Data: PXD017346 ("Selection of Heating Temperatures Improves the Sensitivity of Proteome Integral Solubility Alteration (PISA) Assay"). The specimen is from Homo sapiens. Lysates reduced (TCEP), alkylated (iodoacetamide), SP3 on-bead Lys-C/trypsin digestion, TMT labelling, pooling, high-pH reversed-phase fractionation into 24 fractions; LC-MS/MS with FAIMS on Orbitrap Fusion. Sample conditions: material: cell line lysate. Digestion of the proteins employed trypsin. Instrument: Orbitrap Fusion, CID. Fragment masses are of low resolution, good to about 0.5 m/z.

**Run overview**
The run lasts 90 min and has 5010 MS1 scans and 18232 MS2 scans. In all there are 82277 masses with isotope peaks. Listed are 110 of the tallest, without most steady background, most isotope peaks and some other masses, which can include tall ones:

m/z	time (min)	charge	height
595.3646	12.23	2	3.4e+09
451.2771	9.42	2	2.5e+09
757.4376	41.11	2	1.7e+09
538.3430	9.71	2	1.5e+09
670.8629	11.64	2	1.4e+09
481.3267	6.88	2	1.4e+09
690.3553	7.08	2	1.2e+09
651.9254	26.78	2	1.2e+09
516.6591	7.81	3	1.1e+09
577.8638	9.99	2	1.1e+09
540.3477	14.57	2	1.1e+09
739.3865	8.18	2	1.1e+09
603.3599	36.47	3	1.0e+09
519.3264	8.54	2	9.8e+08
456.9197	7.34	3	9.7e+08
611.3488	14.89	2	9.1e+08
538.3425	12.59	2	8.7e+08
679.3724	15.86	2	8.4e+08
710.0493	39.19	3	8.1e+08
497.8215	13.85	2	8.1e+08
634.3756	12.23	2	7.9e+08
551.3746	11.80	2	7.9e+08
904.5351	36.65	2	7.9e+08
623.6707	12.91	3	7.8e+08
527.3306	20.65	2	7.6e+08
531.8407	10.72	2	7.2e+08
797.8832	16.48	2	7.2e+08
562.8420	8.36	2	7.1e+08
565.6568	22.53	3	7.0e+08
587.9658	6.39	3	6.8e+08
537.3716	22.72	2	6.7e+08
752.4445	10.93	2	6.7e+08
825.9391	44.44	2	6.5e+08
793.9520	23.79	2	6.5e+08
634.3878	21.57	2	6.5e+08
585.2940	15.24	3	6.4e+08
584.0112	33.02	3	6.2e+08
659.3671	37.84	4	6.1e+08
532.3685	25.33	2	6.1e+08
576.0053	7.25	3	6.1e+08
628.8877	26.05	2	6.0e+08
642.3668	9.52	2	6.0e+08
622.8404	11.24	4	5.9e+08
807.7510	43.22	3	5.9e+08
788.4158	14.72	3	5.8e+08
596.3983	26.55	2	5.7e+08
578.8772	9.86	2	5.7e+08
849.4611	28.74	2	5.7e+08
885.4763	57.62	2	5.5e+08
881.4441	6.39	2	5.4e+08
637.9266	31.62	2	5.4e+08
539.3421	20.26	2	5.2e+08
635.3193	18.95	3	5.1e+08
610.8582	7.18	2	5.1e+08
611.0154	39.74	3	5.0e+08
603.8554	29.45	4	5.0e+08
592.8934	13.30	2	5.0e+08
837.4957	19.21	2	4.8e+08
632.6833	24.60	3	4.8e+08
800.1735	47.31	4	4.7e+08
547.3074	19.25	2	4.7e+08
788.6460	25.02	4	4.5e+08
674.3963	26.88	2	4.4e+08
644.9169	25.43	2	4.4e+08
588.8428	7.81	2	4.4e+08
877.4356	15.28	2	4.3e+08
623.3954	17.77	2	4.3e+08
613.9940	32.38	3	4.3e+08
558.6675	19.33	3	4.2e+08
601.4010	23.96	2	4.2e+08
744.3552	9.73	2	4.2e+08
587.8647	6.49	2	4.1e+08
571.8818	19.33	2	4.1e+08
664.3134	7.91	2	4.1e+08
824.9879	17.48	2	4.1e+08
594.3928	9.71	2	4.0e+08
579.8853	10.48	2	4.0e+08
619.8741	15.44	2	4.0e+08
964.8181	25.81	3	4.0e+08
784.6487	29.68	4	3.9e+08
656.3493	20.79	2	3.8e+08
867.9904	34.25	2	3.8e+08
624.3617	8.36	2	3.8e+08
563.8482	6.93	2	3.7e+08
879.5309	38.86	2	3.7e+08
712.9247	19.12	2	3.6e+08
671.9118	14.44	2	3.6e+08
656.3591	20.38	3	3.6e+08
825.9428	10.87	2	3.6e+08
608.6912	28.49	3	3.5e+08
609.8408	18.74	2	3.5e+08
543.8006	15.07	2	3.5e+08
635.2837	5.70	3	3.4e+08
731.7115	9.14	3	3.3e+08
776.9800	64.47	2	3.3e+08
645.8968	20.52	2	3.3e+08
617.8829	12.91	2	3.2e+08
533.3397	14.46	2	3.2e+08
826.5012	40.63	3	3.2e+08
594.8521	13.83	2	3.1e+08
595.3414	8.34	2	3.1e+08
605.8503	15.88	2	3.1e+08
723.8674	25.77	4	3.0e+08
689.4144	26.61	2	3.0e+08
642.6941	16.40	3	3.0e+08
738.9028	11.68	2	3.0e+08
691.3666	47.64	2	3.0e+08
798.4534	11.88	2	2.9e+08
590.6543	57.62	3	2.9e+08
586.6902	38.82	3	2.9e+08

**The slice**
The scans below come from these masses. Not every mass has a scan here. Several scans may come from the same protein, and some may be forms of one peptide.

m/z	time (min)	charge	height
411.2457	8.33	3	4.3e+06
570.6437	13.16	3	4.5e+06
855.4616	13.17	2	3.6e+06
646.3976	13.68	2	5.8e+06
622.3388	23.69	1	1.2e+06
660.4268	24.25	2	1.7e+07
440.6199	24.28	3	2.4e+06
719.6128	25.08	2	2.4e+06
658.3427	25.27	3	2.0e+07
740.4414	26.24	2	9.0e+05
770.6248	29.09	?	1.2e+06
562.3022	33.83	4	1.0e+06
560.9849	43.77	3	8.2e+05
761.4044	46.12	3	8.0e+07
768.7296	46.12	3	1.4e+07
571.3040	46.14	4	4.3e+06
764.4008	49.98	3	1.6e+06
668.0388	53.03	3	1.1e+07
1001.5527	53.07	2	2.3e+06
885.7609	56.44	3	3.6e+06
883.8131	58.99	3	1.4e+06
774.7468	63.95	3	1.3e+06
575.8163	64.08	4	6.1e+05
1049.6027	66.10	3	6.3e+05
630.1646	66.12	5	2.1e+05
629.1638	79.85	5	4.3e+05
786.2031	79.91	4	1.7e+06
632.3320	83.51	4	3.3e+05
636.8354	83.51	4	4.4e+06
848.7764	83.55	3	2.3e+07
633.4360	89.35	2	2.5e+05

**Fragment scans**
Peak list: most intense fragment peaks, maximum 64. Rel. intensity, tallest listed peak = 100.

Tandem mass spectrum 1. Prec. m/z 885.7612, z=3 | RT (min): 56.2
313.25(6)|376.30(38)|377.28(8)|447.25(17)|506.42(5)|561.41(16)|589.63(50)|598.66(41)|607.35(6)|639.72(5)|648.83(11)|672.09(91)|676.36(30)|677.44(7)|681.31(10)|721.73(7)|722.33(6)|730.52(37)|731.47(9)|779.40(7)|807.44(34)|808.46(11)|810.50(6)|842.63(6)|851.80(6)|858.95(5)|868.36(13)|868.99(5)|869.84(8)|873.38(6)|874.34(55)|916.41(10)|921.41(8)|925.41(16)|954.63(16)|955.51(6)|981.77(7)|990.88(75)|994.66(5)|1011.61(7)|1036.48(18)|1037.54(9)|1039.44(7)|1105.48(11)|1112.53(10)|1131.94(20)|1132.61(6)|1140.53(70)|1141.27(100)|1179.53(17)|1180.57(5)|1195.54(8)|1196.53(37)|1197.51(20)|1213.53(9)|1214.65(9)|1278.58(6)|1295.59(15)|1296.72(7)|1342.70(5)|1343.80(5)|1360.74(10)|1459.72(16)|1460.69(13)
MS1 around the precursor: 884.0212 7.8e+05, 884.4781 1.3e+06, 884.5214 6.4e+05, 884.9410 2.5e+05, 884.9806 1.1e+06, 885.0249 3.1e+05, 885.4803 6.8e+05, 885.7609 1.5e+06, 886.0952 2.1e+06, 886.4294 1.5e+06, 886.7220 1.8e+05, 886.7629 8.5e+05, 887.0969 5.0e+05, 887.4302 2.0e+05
Putative IDs:
- [+229.1629]-AMEFVFGTTFVC[+57.0215]DNMDNAK[+229.1629] (confidence 99%)
Protein: Structural maintenance of chromosomes protein 2 (SMC2, O95347)
Peak identities: 376.30 = y1, 377.28 = y1 iso1, 447.25 = y2, 561.41 = y3, 598.66 = b9-H2O++ or y8++, 607.35 = b9++, 672.09 = b10-H2O++, 676.36 = y4, 677.44 = y4 iso1, 681.31 = b10++, 730.52 = b11++, 779.40 = a5, 807.44 = y5 or b5, 810.50 = b12++, 858.95 = b13-H2O++, 868.36 = b13++, 921.41 = y6, 925.41 = y14++ or b14++, 954.63 = b6, 955.51 = b6 iso1, 990.88 = b15++, 1011.61 = b7, 1036.48 = y7, 1037.54 = y7 iso1, 1105.48 = b17++, 1112.53 = b8 or y17++, 1140.53 = b18++, 1179.53 = y8-NH3, 1180.57 = y8-NH3 iso1, 1195.54 = b9-H2O, 1196.53 = y8, 1197.51 = y8 iso1, 1213.53 = b9, 1278.58 = y9-NH3, 1295.59 = y9, 1296.72 = y9 iso1, 1342.70 = b10-H2O, 1343.80 = b10-H2O iso1, 1360.74 = b10, 1459.72 = b11, 1460.69 = b11 iso1

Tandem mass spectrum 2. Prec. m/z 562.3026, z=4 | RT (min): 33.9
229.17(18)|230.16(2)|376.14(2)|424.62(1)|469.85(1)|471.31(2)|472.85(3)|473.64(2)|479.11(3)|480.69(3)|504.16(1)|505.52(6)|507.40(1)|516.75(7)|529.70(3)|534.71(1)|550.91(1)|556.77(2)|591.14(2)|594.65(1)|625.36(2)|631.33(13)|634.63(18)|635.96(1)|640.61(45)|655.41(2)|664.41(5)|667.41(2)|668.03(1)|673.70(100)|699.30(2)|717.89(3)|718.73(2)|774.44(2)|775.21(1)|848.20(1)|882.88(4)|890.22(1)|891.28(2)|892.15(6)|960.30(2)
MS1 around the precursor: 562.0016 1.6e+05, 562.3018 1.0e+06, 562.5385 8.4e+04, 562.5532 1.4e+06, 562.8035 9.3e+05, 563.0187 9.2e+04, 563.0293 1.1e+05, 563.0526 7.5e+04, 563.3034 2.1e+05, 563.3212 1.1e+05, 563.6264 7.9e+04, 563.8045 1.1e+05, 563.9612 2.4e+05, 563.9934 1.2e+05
Putative IDs: unidentified

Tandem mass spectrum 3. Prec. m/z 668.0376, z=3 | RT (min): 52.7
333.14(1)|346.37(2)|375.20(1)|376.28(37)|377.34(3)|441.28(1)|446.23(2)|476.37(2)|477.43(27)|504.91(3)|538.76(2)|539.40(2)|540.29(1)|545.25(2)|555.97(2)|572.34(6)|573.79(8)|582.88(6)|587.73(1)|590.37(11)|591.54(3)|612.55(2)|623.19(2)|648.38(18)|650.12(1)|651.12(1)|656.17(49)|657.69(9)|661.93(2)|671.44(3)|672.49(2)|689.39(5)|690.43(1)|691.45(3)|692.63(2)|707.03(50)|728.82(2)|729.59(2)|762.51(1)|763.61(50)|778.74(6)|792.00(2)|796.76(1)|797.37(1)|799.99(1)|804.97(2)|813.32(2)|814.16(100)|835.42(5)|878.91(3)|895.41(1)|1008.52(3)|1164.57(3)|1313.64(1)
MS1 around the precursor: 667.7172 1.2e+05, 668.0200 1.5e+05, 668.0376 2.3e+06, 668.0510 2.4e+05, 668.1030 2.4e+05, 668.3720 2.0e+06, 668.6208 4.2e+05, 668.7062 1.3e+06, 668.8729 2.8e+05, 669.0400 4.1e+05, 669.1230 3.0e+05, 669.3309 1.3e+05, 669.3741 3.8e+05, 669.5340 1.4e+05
Putative IDs:
- [+229.1629]-FYPEEISSMVLTK[+229.1629] (confidence 99%)
Protein: Heat shock 70 kDa protein 1A (HSPA1A, P0DMV8) (or a close relative)
Peak identities: 376.28 = y1, 477.43 = y2, 504.91 = b6++, 539.40 = b7-H2O++, 572.34 = y3-H2O, 582.88 = b8-H2O++, 590.37 = y3, 591.54 = y3 iso1, 648.38 = b9-H2O++, 657.69 = b9++, 671.44 = y4-H2O, 689.39 = y4, 690.43 = y4 iso1, 707.03 = b10++, 763.61 = b11++, 813.32 = y12++, 814.16 = b12++, 1008.52 = b6, 1164.57 = b8-H2O, 1313.64 = b9

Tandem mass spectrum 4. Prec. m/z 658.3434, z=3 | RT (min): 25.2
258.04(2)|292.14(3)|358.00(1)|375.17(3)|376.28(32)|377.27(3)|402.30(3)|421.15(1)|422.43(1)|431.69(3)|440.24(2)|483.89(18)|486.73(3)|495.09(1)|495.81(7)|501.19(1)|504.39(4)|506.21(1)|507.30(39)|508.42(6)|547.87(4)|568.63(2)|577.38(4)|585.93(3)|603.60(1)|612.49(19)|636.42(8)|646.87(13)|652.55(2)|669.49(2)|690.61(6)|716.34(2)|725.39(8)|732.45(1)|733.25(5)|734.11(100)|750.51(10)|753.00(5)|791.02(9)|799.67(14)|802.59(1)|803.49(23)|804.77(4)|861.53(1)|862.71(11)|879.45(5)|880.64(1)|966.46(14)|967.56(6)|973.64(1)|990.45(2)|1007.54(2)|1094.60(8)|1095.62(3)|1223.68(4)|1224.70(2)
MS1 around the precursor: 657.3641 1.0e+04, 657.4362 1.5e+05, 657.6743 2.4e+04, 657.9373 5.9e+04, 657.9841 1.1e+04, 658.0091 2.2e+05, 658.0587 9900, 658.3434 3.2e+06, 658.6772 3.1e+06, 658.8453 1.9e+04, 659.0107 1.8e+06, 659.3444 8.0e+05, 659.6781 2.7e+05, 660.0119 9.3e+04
Putative IDs:
- [+229.1629]-VMTELYQENEMK[+229.1629] (confidence 99%)
Protein: Melanoma inhibitory activity protein 2 (MIA2, Q96PC5) (or a close relative)
Peak identities: 376.28 = y1, 377.27 = y1 iso1, 440.24 = y5++, 483.89 = b6++, 504.39 = y6++, 507.30 = y2, 508.42 = y2 iso1, 547.87 = b7++, 585.93 = y7++, 612.49 = b8++, 636.42 = y3, 669.49 = b9++, 734.11 = b10++, 750.51 = y4, 799.67 = b11++, 803.49 = b5, 879.45 = y5, 880.64 = y5 iso1, 966.46 = b6, 967.56 = b6 iso1, 1007.54 = y6, 1094.60 = b7, 1095.62 = b7 iso1, 1223.68 = b8, 1224.70 = b8 iso1

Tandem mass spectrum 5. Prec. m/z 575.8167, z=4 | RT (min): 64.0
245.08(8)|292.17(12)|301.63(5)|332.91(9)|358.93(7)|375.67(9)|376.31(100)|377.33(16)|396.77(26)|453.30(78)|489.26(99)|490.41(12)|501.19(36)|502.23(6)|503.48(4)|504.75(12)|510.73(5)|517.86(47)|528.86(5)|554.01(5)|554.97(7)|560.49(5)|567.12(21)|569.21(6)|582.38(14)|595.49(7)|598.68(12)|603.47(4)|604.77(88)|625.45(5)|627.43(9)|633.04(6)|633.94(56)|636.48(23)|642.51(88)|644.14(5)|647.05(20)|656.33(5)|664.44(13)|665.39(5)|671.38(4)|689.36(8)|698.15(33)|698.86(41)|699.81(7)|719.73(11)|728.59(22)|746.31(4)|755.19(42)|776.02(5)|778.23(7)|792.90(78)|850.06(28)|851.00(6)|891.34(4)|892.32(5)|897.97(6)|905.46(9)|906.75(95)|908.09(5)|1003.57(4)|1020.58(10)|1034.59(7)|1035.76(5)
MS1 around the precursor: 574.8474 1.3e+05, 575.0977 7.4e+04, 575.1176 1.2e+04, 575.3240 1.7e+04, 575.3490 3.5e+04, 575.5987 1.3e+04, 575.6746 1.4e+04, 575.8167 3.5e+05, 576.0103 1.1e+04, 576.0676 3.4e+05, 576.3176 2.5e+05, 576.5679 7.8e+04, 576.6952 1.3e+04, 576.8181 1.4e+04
Putative IDs:
- [+229.1629]-SAIYQLEEEYENLLK[+229.1629] (confidence 99%)
Protein: Desmoplakin (DSP, P15924)
Peak identities: 332.91 = b4++, 376.31 = y1, 377.33 = y1 iso1, 396.77 = b5++, 489.26 = y2, 490.41 = y2 iso1, 501.19 = b3, 502.23 = b3 iso1, 504.75 = y6++, 517.86 = b7++, 582.38 = b8++, 633.94 = y8++, 636.48 = a4, 647.05 = b9++, 664.44 = b4, 665.39 = b4 iso1, 698.86 = y9++, 728.59 = b10++, 755.19 = y10++, 792.90 = b11++, 850.06 = b12++, 905.46 = b6, 906.75 = b13++, 1034.59 = b7, 1035.76 = b7 iso1

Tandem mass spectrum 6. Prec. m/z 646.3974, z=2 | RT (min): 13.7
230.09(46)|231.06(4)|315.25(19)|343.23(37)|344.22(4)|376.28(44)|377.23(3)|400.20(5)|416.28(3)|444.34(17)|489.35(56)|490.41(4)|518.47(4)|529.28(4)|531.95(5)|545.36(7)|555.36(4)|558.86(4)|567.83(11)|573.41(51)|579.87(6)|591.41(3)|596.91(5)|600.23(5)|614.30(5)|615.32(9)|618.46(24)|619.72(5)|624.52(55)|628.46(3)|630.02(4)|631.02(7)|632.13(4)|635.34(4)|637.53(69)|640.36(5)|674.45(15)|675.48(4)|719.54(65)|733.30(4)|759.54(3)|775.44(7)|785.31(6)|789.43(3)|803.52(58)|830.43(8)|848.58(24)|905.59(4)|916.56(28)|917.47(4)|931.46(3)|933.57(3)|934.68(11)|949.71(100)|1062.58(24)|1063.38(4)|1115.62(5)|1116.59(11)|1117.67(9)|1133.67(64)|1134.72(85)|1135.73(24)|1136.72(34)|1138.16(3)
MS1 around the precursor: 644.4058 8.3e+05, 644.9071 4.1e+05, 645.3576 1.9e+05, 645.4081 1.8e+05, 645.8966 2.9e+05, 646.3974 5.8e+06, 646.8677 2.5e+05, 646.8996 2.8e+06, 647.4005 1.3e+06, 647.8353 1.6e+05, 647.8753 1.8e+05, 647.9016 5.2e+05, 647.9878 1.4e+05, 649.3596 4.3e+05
Putative IDs:
- [+229.1629]-LTETELK[+229.1629] (confidence 99%)
Protein: Melanoma inhibitory activity protein 2 (MIA2, Q96PC5) (or a close relative)
Peak identities: 315.25 = a1, 343.23 = b1, 376.28 = y1, 377.23 = y1 iso1, 444.34 = b2, 489.35 = y2, 490.41 = y2 iso1, 545.36 = a3, 555.36 = b3-H2O, 573.41 = b3, 618.46 = y3, 637.53 = precursor-H2O++, 674.45 = b4, 675.48 = b4 iso1, 719.54 = y4, 803.52 = b5, 848.58 = y5, 916.56 = b6, 917.47 = b6 iso1, 949.71 = y6

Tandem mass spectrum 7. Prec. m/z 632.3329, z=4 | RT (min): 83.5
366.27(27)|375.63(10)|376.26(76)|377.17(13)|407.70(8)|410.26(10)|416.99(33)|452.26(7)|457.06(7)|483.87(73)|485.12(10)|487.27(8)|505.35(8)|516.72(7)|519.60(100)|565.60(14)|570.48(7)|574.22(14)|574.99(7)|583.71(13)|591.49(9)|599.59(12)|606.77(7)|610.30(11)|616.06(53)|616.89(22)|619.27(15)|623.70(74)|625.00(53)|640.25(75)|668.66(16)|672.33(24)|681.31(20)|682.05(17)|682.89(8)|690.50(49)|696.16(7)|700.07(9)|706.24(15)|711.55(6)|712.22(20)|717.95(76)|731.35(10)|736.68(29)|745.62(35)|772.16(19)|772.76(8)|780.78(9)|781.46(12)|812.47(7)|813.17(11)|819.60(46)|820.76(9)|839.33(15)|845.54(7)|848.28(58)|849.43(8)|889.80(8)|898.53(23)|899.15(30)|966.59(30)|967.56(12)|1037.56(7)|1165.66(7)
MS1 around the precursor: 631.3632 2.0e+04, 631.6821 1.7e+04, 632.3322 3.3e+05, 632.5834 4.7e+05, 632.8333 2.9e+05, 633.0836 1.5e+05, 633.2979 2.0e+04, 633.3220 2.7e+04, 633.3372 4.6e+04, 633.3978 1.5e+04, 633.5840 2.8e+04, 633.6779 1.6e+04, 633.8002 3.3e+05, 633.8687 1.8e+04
Putative IDs: no reliable match

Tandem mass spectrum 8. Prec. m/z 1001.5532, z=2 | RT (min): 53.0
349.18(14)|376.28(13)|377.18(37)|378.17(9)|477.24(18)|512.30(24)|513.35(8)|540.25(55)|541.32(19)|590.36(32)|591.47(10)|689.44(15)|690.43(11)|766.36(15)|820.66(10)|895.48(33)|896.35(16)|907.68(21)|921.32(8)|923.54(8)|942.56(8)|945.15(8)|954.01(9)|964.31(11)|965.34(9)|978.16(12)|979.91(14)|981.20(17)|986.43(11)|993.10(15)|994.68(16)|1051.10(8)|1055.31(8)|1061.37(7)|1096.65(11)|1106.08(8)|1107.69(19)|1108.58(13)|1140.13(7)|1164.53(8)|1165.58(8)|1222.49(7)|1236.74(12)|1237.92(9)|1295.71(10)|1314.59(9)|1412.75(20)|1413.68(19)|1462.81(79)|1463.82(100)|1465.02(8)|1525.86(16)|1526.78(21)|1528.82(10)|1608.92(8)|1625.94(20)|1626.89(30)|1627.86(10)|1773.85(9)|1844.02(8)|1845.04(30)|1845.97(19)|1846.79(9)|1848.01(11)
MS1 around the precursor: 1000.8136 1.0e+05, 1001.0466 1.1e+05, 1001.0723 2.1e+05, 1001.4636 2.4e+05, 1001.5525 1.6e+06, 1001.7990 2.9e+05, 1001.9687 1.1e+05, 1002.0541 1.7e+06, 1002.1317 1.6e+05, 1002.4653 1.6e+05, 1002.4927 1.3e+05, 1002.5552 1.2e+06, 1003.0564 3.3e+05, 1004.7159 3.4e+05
Same neutral mass as scan 3, in a different charge state and at about the same time. Recurring here: scan 3's y1, y2, y3 and y4.
Putative IDs:
- [+229.1629]-FYPEEISSMVLTK[+229.1629] (confidence 99%)
Protein: Heat shock 70 kDa protein 1A (HSPA1A, P0DMV8) (or a close relative)
Peak identities: 349.18 = a1, 376.28 = y1, 377.18 = b1, 378.17 = b1 iso1, 477.24 = y2, 512.30 = a2, 540.25 = b2, 541.32 = b2 iso1, 590.36 = y3, 591.47 = y3 iso1, 689.44 = y4, 766.36 = b4, 820.66 = y5, 895.48 = b5, 896.35 = b5 iso1, 907.68 = y6, 994.68 = y7, 1107.69 = y8, 1108.58 = y8 iso1, 1164.53 = b8-H2O, 1236.74 = y9, 1237.92 = y9 iso1, 1295.71 = b9-H2O, 1412.75 = b10, 1413.68 = b10 iso1, 1462.81 = y11, 1525.86 = b11, 1625.94 = y12, 1626.89 = b12, 1627.86 = b12 iso1

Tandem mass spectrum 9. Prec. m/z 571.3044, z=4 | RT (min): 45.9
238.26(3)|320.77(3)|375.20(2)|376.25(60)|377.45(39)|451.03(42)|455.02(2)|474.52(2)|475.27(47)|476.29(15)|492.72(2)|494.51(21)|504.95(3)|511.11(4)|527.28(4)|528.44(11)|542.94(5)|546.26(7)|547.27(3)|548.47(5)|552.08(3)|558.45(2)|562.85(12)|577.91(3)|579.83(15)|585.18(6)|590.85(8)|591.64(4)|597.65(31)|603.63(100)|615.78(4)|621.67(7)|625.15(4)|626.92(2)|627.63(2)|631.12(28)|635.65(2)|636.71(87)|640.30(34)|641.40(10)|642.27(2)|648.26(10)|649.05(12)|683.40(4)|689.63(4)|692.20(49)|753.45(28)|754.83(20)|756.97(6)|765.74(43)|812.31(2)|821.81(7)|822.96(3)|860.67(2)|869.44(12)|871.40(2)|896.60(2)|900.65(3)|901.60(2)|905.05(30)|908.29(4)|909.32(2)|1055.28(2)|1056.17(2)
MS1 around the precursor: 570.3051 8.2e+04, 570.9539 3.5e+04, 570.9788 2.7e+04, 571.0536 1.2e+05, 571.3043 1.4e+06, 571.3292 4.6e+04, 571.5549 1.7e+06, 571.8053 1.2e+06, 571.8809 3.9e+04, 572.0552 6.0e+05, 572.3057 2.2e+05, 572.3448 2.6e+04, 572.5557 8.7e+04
Putative IDs:
- [+229.1629]-SPLIIFSDC[+57.0215]DMNNAVK[+229.1629] (confidence 99%)
Protein: 4-trimethylaminobutyraldehyde dehydrogenase (ALDH9A1, P49189)
Peak identities: 238.26 = y2++, 376.25 = y1, 475.27 = y2, 476.29 = y2 iso1, 494.51 = b7++, 527.28 = b3, 546.26 = y3, 547.27 = y3 iso1, 590.85 = y8++, 640.30 = b4, 641.40 = b4 iso1, 648.26 = y9++, 692.20 = y10++, 753.45 = b5, 754.83 = b11++, 765.74 = y11++, 821.81 = y12++, 900.65 = b6

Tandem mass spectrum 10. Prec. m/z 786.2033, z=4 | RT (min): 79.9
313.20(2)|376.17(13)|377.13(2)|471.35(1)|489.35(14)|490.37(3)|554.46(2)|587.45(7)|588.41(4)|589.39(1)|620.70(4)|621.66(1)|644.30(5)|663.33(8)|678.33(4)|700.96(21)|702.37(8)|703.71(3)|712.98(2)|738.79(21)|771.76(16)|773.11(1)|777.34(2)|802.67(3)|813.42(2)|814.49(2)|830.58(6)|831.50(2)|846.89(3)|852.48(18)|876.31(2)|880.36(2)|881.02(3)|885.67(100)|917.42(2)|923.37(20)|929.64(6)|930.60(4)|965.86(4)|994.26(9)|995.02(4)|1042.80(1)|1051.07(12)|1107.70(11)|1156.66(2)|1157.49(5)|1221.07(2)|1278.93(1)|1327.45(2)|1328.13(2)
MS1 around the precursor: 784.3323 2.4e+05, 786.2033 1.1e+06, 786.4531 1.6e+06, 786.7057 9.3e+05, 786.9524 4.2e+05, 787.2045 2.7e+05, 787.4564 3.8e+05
Putative IDs:
- [+229.1629]-REGVC[+57.0215]AASLPTTMGVVAGILVQNVLK[+229.1629] (confidence 99%)
Protein: Ubiquitin-like modifier-activating enzyme 5 (UBA5, Q9GZZ9)
Peak identities: 376.17 = y1, 377.13 = y1 iso1, 489.35 = y2, 490.37 = y2 iso1, 587.45 = b9++, 702.37 = y4, 802.67 = b13++, 814.49 = b5-NH3, 830.58 = y5, 880.36 = b15++, 929.64 = y6, 930.60 = y6 iso1, 994.26 = b18++, 1327.45 = b24++

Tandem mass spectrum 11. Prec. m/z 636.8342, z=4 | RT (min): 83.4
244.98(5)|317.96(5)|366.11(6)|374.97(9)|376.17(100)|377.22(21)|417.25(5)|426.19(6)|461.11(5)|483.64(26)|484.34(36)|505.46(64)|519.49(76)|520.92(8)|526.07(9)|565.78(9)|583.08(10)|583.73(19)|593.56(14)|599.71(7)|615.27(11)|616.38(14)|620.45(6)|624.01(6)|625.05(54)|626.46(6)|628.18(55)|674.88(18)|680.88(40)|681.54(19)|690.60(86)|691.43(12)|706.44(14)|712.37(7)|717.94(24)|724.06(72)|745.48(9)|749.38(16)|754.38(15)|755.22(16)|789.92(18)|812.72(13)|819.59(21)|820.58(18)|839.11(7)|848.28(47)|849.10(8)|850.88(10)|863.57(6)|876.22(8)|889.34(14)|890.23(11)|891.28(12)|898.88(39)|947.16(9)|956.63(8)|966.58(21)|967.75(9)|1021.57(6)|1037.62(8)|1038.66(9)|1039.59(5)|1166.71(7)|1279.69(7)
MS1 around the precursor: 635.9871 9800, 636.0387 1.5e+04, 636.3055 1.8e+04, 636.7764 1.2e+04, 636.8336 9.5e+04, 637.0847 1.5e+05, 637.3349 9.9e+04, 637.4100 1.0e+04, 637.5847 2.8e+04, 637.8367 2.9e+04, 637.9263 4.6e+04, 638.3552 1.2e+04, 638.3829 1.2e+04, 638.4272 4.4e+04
Putative IDs:
- [+229.1629]-FLTDLFAQLTDEATDEEK[+229.1629] (confidence 99%)
Protein: Serine/threonine-protein phosphatase 4 regulatory subunit 3A (PPP4R3A, Q6IN85)
Peak identities: 317.96 = y3++, 376.17 = y1, 505.46 = y2, 519.49 = b7++, 526.07 = y7++, 616.38 = y3-H2O, 625.05 = y9-H2O++, 681.54 = b10-H2O++ or y10-H2O++, 690.60 = b10++ or y10++, 706.44 = b4, 745.48 = y11-H2O++, 749.38 = y4, 754.38 = y11++, 789.92 = y12++, 812.72 = b12++, 819.59 = b5, 839.11 = b13-H2O++, 848.28 = b13++, 863.57 = y13++, 898.88 = b14++, 947.16 = b15-H2O++, 966.58 = b6, 967.75 = b6 iso1, 1037.62 = b7

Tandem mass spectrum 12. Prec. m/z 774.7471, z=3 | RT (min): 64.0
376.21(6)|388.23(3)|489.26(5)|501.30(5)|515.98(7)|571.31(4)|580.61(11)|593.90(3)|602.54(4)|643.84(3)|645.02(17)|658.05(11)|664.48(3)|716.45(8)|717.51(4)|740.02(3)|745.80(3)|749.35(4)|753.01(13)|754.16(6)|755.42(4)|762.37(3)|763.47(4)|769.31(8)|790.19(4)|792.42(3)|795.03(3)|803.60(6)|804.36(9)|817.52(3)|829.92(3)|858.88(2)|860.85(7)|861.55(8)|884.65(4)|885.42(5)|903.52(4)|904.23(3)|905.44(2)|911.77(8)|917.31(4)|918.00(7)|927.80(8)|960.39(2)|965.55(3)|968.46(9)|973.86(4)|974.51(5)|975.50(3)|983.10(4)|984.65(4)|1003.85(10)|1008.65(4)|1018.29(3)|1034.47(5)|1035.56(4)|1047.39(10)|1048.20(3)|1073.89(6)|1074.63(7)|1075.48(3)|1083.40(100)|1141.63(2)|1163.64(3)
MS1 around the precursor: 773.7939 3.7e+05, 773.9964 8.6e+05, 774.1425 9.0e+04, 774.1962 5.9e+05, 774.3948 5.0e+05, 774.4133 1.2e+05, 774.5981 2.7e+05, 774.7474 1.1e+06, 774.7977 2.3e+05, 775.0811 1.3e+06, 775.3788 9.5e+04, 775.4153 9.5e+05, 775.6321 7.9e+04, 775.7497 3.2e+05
Relative to scan 5, this peptide measures about 21.98 Da heavier. The peaks in common include scan 5's b3, b4, b7, y1 and y2. Moved by the same mass, divided by the ion's charge: that scan's b9++ to 658.05, b11++ to 804.36, y8++ to 645.02.
Putative IDs:
- [+229.1629]-SAIYQLEEEYENLLK[+229.1629] with a sodium ion in place of a proton (+21.982 Da); the site is not settled (confidence 90%)
Protein: Desmoplakin (DSP, P15924)
Peak identities: 376.21 = y1, 388.23 = b2, 489.26 = y2, 501.30 = b3, 580.61 = y7++, 602.54 = y3, 645.02 = y8++, 658.05 = b9++, 664.48 = b4, 716.45 = y4, 717.51 = y4 iso1, 792.42 = b5, 804.36 = b11++, 829.92 = y11++, 911.77 = y12++, 968.46 = y13++, 1003.85 = y14++, 1008.65 = y6, 1034.47 = b7, 1035.56 = b7 iso1, 1163.64 = b8

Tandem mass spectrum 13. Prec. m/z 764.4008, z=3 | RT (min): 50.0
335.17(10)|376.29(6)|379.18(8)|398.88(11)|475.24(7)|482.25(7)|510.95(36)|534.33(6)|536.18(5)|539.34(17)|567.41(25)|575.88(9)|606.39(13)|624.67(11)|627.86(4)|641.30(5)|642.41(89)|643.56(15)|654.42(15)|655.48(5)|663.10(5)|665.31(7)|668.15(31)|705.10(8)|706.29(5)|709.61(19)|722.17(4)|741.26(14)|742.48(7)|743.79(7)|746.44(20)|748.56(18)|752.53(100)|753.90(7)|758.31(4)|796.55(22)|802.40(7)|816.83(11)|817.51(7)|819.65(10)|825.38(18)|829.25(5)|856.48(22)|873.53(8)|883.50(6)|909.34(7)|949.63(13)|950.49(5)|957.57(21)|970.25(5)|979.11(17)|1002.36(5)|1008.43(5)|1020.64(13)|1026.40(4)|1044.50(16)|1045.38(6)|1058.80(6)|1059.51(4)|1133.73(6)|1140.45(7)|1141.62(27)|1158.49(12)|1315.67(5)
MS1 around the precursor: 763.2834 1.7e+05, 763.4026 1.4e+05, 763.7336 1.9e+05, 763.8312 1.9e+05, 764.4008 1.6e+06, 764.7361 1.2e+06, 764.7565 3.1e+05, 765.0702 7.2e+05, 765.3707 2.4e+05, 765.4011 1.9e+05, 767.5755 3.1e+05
Putative IDs:
- [+229.1629]-VSIIPPIALNSTDSDGFC[+57.0215]R (confidence 99%)
Protein: Diacylglycerol kinase eta (DGKH, Q86XP1)
Peak identities: 335.17 = y2, 482.25 = y3, 510.95 = b8++, 539.34 = y4, 567.41 = b9++, 624.67 = b10++, 642.41 = b4, 643.56 = b4 iso1, 654.42 = y5, 655.48 = y5 iso1, 668.15 = b11++, 709.61 = b12-H2O++, 741.26 = y6, 819.65 = b14++, 825.38 = y15++, 856.48 = y7, 949.63 = b7, 950.49 = b7 iso1, 957.57 = y8, 970.25 = b17-H2O++, 979.11 = b17++, 1020.64 = b8, 1044.50 = y9, 1045.38 = y9 iso1, 1133.73 = b9, 1140.45 = y10-H2O, 1158.49 = y10

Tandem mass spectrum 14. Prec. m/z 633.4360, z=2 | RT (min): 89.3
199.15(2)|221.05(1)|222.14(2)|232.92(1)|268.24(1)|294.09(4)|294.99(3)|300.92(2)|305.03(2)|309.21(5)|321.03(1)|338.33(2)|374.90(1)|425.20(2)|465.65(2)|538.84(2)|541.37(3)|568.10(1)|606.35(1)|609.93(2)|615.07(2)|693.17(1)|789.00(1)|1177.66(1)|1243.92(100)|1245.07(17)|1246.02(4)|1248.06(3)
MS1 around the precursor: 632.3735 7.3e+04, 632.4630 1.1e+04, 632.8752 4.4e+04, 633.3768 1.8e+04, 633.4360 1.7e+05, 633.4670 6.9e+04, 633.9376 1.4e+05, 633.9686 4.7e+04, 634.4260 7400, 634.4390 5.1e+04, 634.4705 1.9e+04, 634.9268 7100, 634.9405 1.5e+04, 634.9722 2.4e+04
Putative IDs: unidentified

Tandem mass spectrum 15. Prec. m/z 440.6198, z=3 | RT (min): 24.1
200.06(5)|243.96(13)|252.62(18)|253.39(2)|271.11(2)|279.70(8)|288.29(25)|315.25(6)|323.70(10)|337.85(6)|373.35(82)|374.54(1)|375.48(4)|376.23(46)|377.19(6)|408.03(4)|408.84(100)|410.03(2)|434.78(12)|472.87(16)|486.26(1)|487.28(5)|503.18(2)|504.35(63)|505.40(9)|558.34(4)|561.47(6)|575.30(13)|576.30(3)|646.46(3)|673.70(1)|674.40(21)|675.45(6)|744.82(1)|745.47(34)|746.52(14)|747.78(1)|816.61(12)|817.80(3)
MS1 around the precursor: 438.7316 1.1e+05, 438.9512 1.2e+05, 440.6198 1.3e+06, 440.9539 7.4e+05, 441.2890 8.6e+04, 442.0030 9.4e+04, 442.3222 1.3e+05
Putative IDs:
- [+229.1629]-AIFLAAQK[+229.1629] (confidence 99%)
Protein: Large ribosomal subunit protein uL11m (MRPL11, Q9Y3B7)
Peak identities: 252.62 = y2++, 288.29 = y3++, 323.70 = y4++, 337.85 = b4++, 373.35 = b5++, 376.23 = y1, 377.19 = y1 iso1, 408.84 = b6++, 434.78 = precursor-H2O+++, 472.87 = b7++, 487.28 = y2-NH3, 504.35 = y2, 505.40 = y2 iso1, 558.34 = y3-NH3, 561.47 = b3, 575.30 = y3, 576.30 = y3 iso1, 646.46 = y4, 674.40 = b4, 675.45 = b4 iso1, 745.47 = b5, 746.52 = b5 iso1, 816.61 = b6, 817.80 = b6 iso1

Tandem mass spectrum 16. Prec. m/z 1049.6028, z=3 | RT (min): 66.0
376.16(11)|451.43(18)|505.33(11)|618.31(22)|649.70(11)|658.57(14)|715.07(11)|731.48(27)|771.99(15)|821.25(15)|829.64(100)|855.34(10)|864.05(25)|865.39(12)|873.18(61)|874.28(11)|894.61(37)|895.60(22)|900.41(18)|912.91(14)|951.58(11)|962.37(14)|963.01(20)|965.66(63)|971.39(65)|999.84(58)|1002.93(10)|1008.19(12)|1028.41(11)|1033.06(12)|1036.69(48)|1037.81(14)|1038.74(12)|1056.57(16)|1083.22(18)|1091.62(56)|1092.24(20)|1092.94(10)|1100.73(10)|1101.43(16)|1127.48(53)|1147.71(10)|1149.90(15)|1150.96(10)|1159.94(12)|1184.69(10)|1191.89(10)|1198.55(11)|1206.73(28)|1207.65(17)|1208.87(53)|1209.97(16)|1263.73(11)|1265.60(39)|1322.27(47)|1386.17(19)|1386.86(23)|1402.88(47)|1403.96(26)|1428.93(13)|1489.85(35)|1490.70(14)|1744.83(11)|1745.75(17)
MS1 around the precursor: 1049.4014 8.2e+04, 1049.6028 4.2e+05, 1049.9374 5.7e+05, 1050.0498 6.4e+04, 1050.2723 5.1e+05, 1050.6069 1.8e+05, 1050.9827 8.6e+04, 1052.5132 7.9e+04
Putative IDs:
- [+229.1629]-TK[+229.1629]PDTVGSALNDSPVGLAAYILEK[+229.1629] (confidence 99%)
Protein: Epoxide hydrolase 1 (EPHX1, P07099)
Peak identities: 376.16 = y1, 505.33 = y2, 618.31 = y3, 658.57 = b9++, 715.07 = b10++, 731.48 = y4, 771.99 = b11++, 829.64 = b12++, 864.05 = b13-H2O++, 873.18 = b13++, 894.61 = y5, 895.60 = y5 iso1, 900.41 = b4, 965.66 = y6, 971.39 = b15++, 999.84 = b16++, 1036.69 = y7, 1037.81 = y7 iso1, 1056.57 = b17++, 1091.62 = b18++, 1100.73 = b6, 1127.48 = b19++, 1149.90 = y8, 1150.96 = y8 iso1, 1206.73 = y9, 1207.65 = y9 iso1, 1208.87 = b20++, 1265.60 = b21++, 1386.17 = b23++, 1402.88 = y11, 1403.96 = y11 iso1, 1428.93 = b10, 1489.85 = y12, 1490.70 = y12 iso1, 1744.83 = b13

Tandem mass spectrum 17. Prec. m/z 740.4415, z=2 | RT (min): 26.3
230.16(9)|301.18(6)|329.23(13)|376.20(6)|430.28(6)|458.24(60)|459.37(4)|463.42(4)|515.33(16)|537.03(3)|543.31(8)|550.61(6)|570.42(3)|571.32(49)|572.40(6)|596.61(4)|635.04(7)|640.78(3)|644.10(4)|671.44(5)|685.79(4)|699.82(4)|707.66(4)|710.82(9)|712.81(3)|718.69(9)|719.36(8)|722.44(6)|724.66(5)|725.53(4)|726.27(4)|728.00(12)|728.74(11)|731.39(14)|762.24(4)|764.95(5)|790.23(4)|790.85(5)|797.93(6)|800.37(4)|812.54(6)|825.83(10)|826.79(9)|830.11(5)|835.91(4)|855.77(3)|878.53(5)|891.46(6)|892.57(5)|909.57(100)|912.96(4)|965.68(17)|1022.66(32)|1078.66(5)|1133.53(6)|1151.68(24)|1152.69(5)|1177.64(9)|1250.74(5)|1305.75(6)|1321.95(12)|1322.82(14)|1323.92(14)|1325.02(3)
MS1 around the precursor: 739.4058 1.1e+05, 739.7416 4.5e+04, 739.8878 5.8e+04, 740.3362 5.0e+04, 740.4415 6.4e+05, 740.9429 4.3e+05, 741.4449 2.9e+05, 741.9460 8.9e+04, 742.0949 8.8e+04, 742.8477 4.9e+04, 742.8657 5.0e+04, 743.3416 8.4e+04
Putative IDs:
- [+229.1629]-VELPPAELVQR (confidence 99%)
Protein: SURP and G-patch domain-containing protein 1 (SUGP1, Q8IWZ8)
Peak identities: 301.18 = a1, 329.23 = b1, 430.28 = a2, 458.24 = b2, 459.37 = b2 iso1, 515.33 = y4, 543.31 = a3, 571.32 = b3, 572.40 = b3 iso1, 731.39 = precursor-H2O++, 812.54 = y7, 891.46 = y8-H2O, 909.57 = y8, 965.68 = b7, 1022.66 = y9, 1078.66 = b8, 1151.68 = y10, 1152.69 = y10 iso1, 1177.64 = b9, 1305.75 = b10

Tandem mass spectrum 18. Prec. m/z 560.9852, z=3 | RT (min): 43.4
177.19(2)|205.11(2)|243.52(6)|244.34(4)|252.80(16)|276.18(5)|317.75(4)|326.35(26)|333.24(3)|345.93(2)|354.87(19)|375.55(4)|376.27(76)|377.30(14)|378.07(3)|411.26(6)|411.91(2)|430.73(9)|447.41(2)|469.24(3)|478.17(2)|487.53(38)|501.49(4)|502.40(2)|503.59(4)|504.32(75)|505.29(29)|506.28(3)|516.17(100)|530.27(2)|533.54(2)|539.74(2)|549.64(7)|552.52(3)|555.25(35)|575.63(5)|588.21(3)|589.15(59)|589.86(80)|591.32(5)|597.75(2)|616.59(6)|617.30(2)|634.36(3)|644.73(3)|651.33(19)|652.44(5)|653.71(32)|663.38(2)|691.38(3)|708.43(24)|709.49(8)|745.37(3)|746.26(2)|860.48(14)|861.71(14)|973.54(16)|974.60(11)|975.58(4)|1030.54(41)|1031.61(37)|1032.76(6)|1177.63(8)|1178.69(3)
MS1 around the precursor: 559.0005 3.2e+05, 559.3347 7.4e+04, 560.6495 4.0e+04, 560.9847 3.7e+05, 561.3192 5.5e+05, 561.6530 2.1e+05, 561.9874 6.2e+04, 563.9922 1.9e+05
Putative IDs:
- [+229.1629]-C[+57.0215]ILEDLGFQK[+229.1629] (confidence 99%)
Protein: Melanoregulin (MREG, Q8N565)
Peak identities: 252.80 = y2++, 326.35 = y3++, 354.87 = y4++, 376.27 = y1, 377.30 = y1 iso1, 411.26 = y5++, 430.73 = b5++, 487.53 = b6++, 504.32 = y2, 505.29 = y2 iso1, 516.17 = b7++, 533.54 = y7++, 555.25 = precursor-H2O+++, 634.36 = y3-NH3, 651.33 = y3, 652.44 = y3 iso1, 653.71 = b9++, 691.38 = y4-NH3, 708.43 = y4, 709.49 = y4 iso1, 745.37 = b4, 860.48 = b5, 973.54 = b6, 974.60 = b6 iso1, 1030.54 = b7, 1177.63 = b8

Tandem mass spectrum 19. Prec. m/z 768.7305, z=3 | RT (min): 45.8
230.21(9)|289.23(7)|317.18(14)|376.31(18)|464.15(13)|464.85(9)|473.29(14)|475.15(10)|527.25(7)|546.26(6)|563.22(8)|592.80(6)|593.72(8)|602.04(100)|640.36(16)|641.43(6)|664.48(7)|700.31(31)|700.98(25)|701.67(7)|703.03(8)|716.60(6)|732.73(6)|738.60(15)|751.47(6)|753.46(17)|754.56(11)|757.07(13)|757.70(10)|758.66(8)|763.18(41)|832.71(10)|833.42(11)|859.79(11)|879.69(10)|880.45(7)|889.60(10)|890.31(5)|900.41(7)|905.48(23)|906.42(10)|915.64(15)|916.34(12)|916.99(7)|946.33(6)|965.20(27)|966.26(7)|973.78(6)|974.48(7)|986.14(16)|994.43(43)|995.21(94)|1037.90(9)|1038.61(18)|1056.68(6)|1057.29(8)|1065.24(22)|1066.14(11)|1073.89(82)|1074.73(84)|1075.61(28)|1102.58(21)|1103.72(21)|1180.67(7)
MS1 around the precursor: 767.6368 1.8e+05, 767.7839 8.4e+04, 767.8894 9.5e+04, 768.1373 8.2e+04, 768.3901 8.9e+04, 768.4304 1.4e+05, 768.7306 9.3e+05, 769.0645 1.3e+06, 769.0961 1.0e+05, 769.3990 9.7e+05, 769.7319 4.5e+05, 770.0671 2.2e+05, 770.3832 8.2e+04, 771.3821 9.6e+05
Against scan 9, this peptide measures about 21.98 Da heavier. The peaks in common include that scan's b3, b4, b5, b6, y1 and y3. Moved by the same mass, divided by the ion's charge: scan 9's y8++ to 602.04, y10++ to 703.03, y12++ to 832.71.
Putative IDs:
- [+229.1629]-SPLIIFSDC[+57.0215]DMNNAVK[+229.1629] + a sodium ion in place of a proton (+21.982 Da) (site open) (confidence 90%)
Protein: 4-trimethylaminobutyraldehyde dehydrogenase (ALDH9A1, P49189)
Peak identities: 289.23 = a1, 317.18 = b1, 376.31 = y1, 527.25 = b3, 546.26 = y3, 592.80 = y8-H2O++, 602.04 = y8++, 640.36 = b4, 641.43 = b4 iso1, 700.31 = b10++, 703.03 = y10++, 753.46 = b5, 754.56 = b5 iso1, 757.07 = b11-H2O++, 832.71 = y12++, 889.60 = y13++, 900.41 = b6, 905.48 = y6, 906.42 = y6 iso1, 915.64 = b14++, 965.20 = b15++, 994.43 = y15++, 1102.58 = b8

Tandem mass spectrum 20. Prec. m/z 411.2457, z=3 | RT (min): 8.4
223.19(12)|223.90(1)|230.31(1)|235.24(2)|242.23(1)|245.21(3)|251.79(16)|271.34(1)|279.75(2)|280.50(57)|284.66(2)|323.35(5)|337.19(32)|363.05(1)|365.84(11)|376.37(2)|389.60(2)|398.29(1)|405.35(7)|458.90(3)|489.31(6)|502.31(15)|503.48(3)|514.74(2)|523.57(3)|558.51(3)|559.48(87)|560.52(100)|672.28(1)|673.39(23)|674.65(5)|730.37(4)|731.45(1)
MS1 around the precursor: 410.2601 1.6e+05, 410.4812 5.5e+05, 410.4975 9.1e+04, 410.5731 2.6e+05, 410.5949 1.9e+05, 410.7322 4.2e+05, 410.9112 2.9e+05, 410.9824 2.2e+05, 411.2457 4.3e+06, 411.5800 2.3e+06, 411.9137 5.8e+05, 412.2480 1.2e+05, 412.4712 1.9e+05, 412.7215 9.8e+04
Putative IDs:
- [+229.1629]-VC[+57.0215]ALGGS[-18.0106]K[+229.1629] (confidence 90%)
Protein: WD repeat-containing protein 1 (WDR1, O75083)
Peak identities: 223.19 = y2++, 251.79 = y3++, 280.50 = y4++, 337.19 = b4++ or y5++, 365.84 = b5++, 405.35 = precursor-H2O+++, 489.31 = b2, 502.31 = y3, 503.48 = y3 iso1, 559.48 = y4, 560.52 = b3, 673.39 = b4, 730.37 = b5, 731.45 = b5 iso1

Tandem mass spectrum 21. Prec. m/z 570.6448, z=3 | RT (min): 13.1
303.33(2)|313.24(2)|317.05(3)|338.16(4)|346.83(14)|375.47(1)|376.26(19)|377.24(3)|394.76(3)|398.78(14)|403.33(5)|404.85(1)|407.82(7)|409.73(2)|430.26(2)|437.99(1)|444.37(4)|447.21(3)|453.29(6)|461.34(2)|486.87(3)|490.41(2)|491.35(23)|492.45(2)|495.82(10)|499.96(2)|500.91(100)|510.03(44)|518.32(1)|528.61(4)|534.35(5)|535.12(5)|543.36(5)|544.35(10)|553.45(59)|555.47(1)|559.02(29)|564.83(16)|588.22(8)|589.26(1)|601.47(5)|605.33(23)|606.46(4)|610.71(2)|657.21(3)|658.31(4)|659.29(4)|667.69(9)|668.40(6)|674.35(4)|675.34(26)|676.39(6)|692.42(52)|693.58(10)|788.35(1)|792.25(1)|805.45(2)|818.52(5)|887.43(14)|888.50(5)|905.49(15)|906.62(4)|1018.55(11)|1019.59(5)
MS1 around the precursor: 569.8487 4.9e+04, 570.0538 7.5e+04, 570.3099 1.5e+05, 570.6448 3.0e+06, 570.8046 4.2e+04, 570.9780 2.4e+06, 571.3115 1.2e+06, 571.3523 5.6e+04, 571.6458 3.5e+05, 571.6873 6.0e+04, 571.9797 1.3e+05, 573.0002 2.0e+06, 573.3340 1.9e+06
Putative IDs:
- [+229.1629]-TVIDC[+57.0215]SISNDK[+229.1629] (confidence 99%)
Protein: Transcription factor Dp-1 (TFDP1, Q14186)
Peak identities: 346.83 = y4++, 376.26 = y1, 377.24 = y1 iso1, 403.33 = y5++, 430.26 = b2, 453.29 = b6++, 491.35 = y2, 492.45 = y2 iso1, 500.91 = b7-H2O++, 510.03 = b7++, 543.36 = b3, 544.35 = b8-H2O++, 553.45 = b8++, 564.83 = precursor-H2O+++, 605.33 = y3, 606.46 = y3 iso1, 667.69 = b10++, 674.35 = y4-H2O, 675.34 = y4-NH3, 676.39 = y4-NH3 iso1, 692.42 = y4, 693.58 = y4 iso1, 805.45 = y5, 818.52 = b5, 887.43 = b6-H2O, 888.50 = b6-H2O iso1, 905.49 = b6, 906.62 = b6 iso1, 1018.55 = b7, 1019.59 = b7 iso1

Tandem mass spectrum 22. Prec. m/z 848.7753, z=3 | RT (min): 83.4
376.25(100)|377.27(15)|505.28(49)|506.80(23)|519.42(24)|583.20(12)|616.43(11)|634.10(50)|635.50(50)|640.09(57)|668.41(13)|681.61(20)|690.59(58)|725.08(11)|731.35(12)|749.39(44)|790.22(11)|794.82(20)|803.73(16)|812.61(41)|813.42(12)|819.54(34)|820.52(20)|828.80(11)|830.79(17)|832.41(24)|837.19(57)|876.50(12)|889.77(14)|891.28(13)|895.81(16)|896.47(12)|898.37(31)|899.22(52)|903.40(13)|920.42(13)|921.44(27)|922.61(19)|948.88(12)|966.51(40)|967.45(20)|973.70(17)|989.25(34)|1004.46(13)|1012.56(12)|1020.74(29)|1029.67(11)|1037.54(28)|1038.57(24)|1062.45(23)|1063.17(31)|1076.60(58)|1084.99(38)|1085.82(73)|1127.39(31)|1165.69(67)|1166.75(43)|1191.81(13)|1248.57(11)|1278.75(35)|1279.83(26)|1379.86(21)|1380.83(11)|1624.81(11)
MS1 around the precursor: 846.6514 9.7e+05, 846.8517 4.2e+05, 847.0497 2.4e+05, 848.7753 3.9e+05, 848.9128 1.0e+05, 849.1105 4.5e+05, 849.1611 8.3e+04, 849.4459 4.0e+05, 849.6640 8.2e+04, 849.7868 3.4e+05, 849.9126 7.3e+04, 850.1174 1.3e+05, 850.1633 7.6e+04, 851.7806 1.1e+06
The same neutral mass as scan 11, in a different charge state and at about the same time. Shared peaks include scan 11's b6, b7, b7++, b12++, y1, y2, y4 and y12++.
Putative IDs:
- [+229.1629]-FLTDLFAQLTDEATDEEK[+229.1629] (confidence 99%)
Protein: Serine/threonine-protein phosphatase 4 regulatory subunit 3A (PPP4R3A, Q6IN85)
Peak identities: 376.25 = y1, 505.28 = y2, 519.42 = b7++, 634.10 = y9++, 640.09 = b9++, 681.61 = b10-H2O++ or y10-H2O++, 690.59 = b10++ or y10++, 731.35 = y4-H2O, 749.39 = y4, 790.22 = y12++, 812.61 = b12++, 819.54 = b5, 820.52 = b5 iso1, 832.41 = y5-H2O, 898.37 = b14++, 903.40 = y6-H2O, 920.42 = y14++, 921.44 = y6, 922.61 = y6 iso1, 966.51 = b6, 967.45 = b6 iso1, 1020.74 = b16++, 1037.54 = b7, 1084.99 = b17++ or y17++, 1165.69 = b8 or y8, 1248.57 = y9-H2O, 1278.75 = b9, 1279.83 = b9 iso1, 1379.86 = b10, 1380.83 = b10 iso1

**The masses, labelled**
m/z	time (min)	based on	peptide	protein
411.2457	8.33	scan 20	[+229.1629]-VC[+57.0215]ALGGS[-18.0106]K[+229.1629]	WDR1
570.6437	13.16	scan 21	[+229.1629]-TVIDC[+57.0215]SISNDK[+229.1629]	TFDP1
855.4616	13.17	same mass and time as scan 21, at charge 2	[+229.1629]-TVIDC[+57.0215]SISNDK[+229.1629]	TFDP1
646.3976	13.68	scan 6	[+229.1629]-LTETELK[+229.1629]	MIA2 (or a close relative)
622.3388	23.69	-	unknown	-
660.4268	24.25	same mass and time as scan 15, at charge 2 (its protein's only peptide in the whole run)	[+229.1629]-AIFLAAQK[+229.1629]	MRPL11 (rests on one peptide)
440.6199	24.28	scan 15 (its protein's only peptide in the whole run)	[+229.1629]-AIFLAAQK[+229.1629]	MRPL11 (rests on one peptide)
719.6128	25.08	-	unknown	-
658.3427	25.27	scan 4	[+229.1629]-VMTELYQENEMK[+229.1629]	MIA2 (or a close relative)
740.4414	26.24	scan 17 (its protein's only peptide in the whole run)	[+229.1629]-VELPPAELVQR	SUGP1 (rests on one peptide)
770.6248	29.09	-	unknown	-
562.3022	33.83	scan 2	unknown	-
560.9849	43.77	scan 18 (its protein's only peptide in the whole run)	[+229.1629]-C[+57.0215]ILEDLGFQK[+229.1629]	MREG (rests on one peptide)
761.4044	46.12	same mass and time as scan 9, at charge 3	[+229.1629]-SPLIIFSDC[+57.0215]DMNNAVK[+229.1629]	ALDH9A1
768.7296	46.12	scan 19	[+229.1629]-SPLIIFSDC[+57.0215]DMNNAVK[+229.1629] plus a sodium ion in place of a proton (+21.982 Da), site not determined	ALDH9A1
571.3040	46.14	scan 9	[+229.1629]-SPLIIFSDC[+57.0215]DMNNAVK[+229.1629]	ALDH9A1
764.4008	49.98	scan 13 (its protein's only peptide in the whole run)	[+229.1629]-VSIIPPIALNSTDSDGFC[+57.0215]R	DGKH (rests on one peptide)
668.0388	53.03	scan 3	[+229.1629]-FYPEEISSMVLTK[+229.1629]	HSPA1A (or a close relative)
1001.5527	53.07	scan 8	[+229.1629]-FYPEEISSMVLTK[+229.1629]	HSPA1A (or a close relative)
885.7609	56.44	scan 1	[+229.1629]-AMEFVFGTTFVC[+57.0215]DNMDNAK[+229.1629]	SMC2
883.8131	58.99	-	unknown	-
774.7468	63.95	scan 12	[+229.1629]-SAIYQLEEEYENLLK[+229.1629] + a sodium ion in place of a proton (+21.982 Da) (site open)	DSP
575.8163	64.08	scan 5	[+229.1629]-SAIYQLEEEYENLLK[+229.1629]	DSP
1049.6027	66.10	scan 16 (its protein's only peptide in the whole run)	[+229.1629]-TK[+229.1629]PDTVGSALNDSPVGLAAYILEK[+229.1629]	EPHX1 (rests on one peptide)
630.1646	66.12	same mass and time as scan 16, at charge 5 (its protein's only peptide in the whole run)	[+229.1629]-TK[+229.1629]PDTVGSALNDSPVGLAAYILEK[+229.1629]	EPHX1 (rests on one peptide)
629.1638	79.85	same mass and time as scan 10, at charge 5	[+229.1629]-REGVC[+57.0215]AASLPTTMGVVAGILVQNVLK[+229.1629]	UBA5
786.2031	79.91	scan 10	[+229.1629]-REGVC[+57.0215]AASLPTTMGVVAGILVQNVLK[+229.1629]	UBA5
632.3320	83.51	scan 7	unknown	-
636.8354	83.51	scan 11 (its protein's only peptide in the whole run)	[+229.1629]-FLTDLFAQLTDEATDEEK[+229.1629]	PPP4R3A (rests on one peptide)
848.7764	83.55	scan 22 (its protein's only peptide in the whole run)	[+229.1629]-FLTDLFAQLTDEATDEEK[+229.1629]	PPP4R3A (rests on one peptide)
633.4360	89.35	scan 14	unknown	-

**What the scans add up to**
- Scans 4 and 6: 2 peptides of Melanoma inhibitory activity protein 2 (MIA2, Q96PC5). These scans cover residues 992-1003 and 1096-1102 of its 1412 residues. Each could also come from a close relative.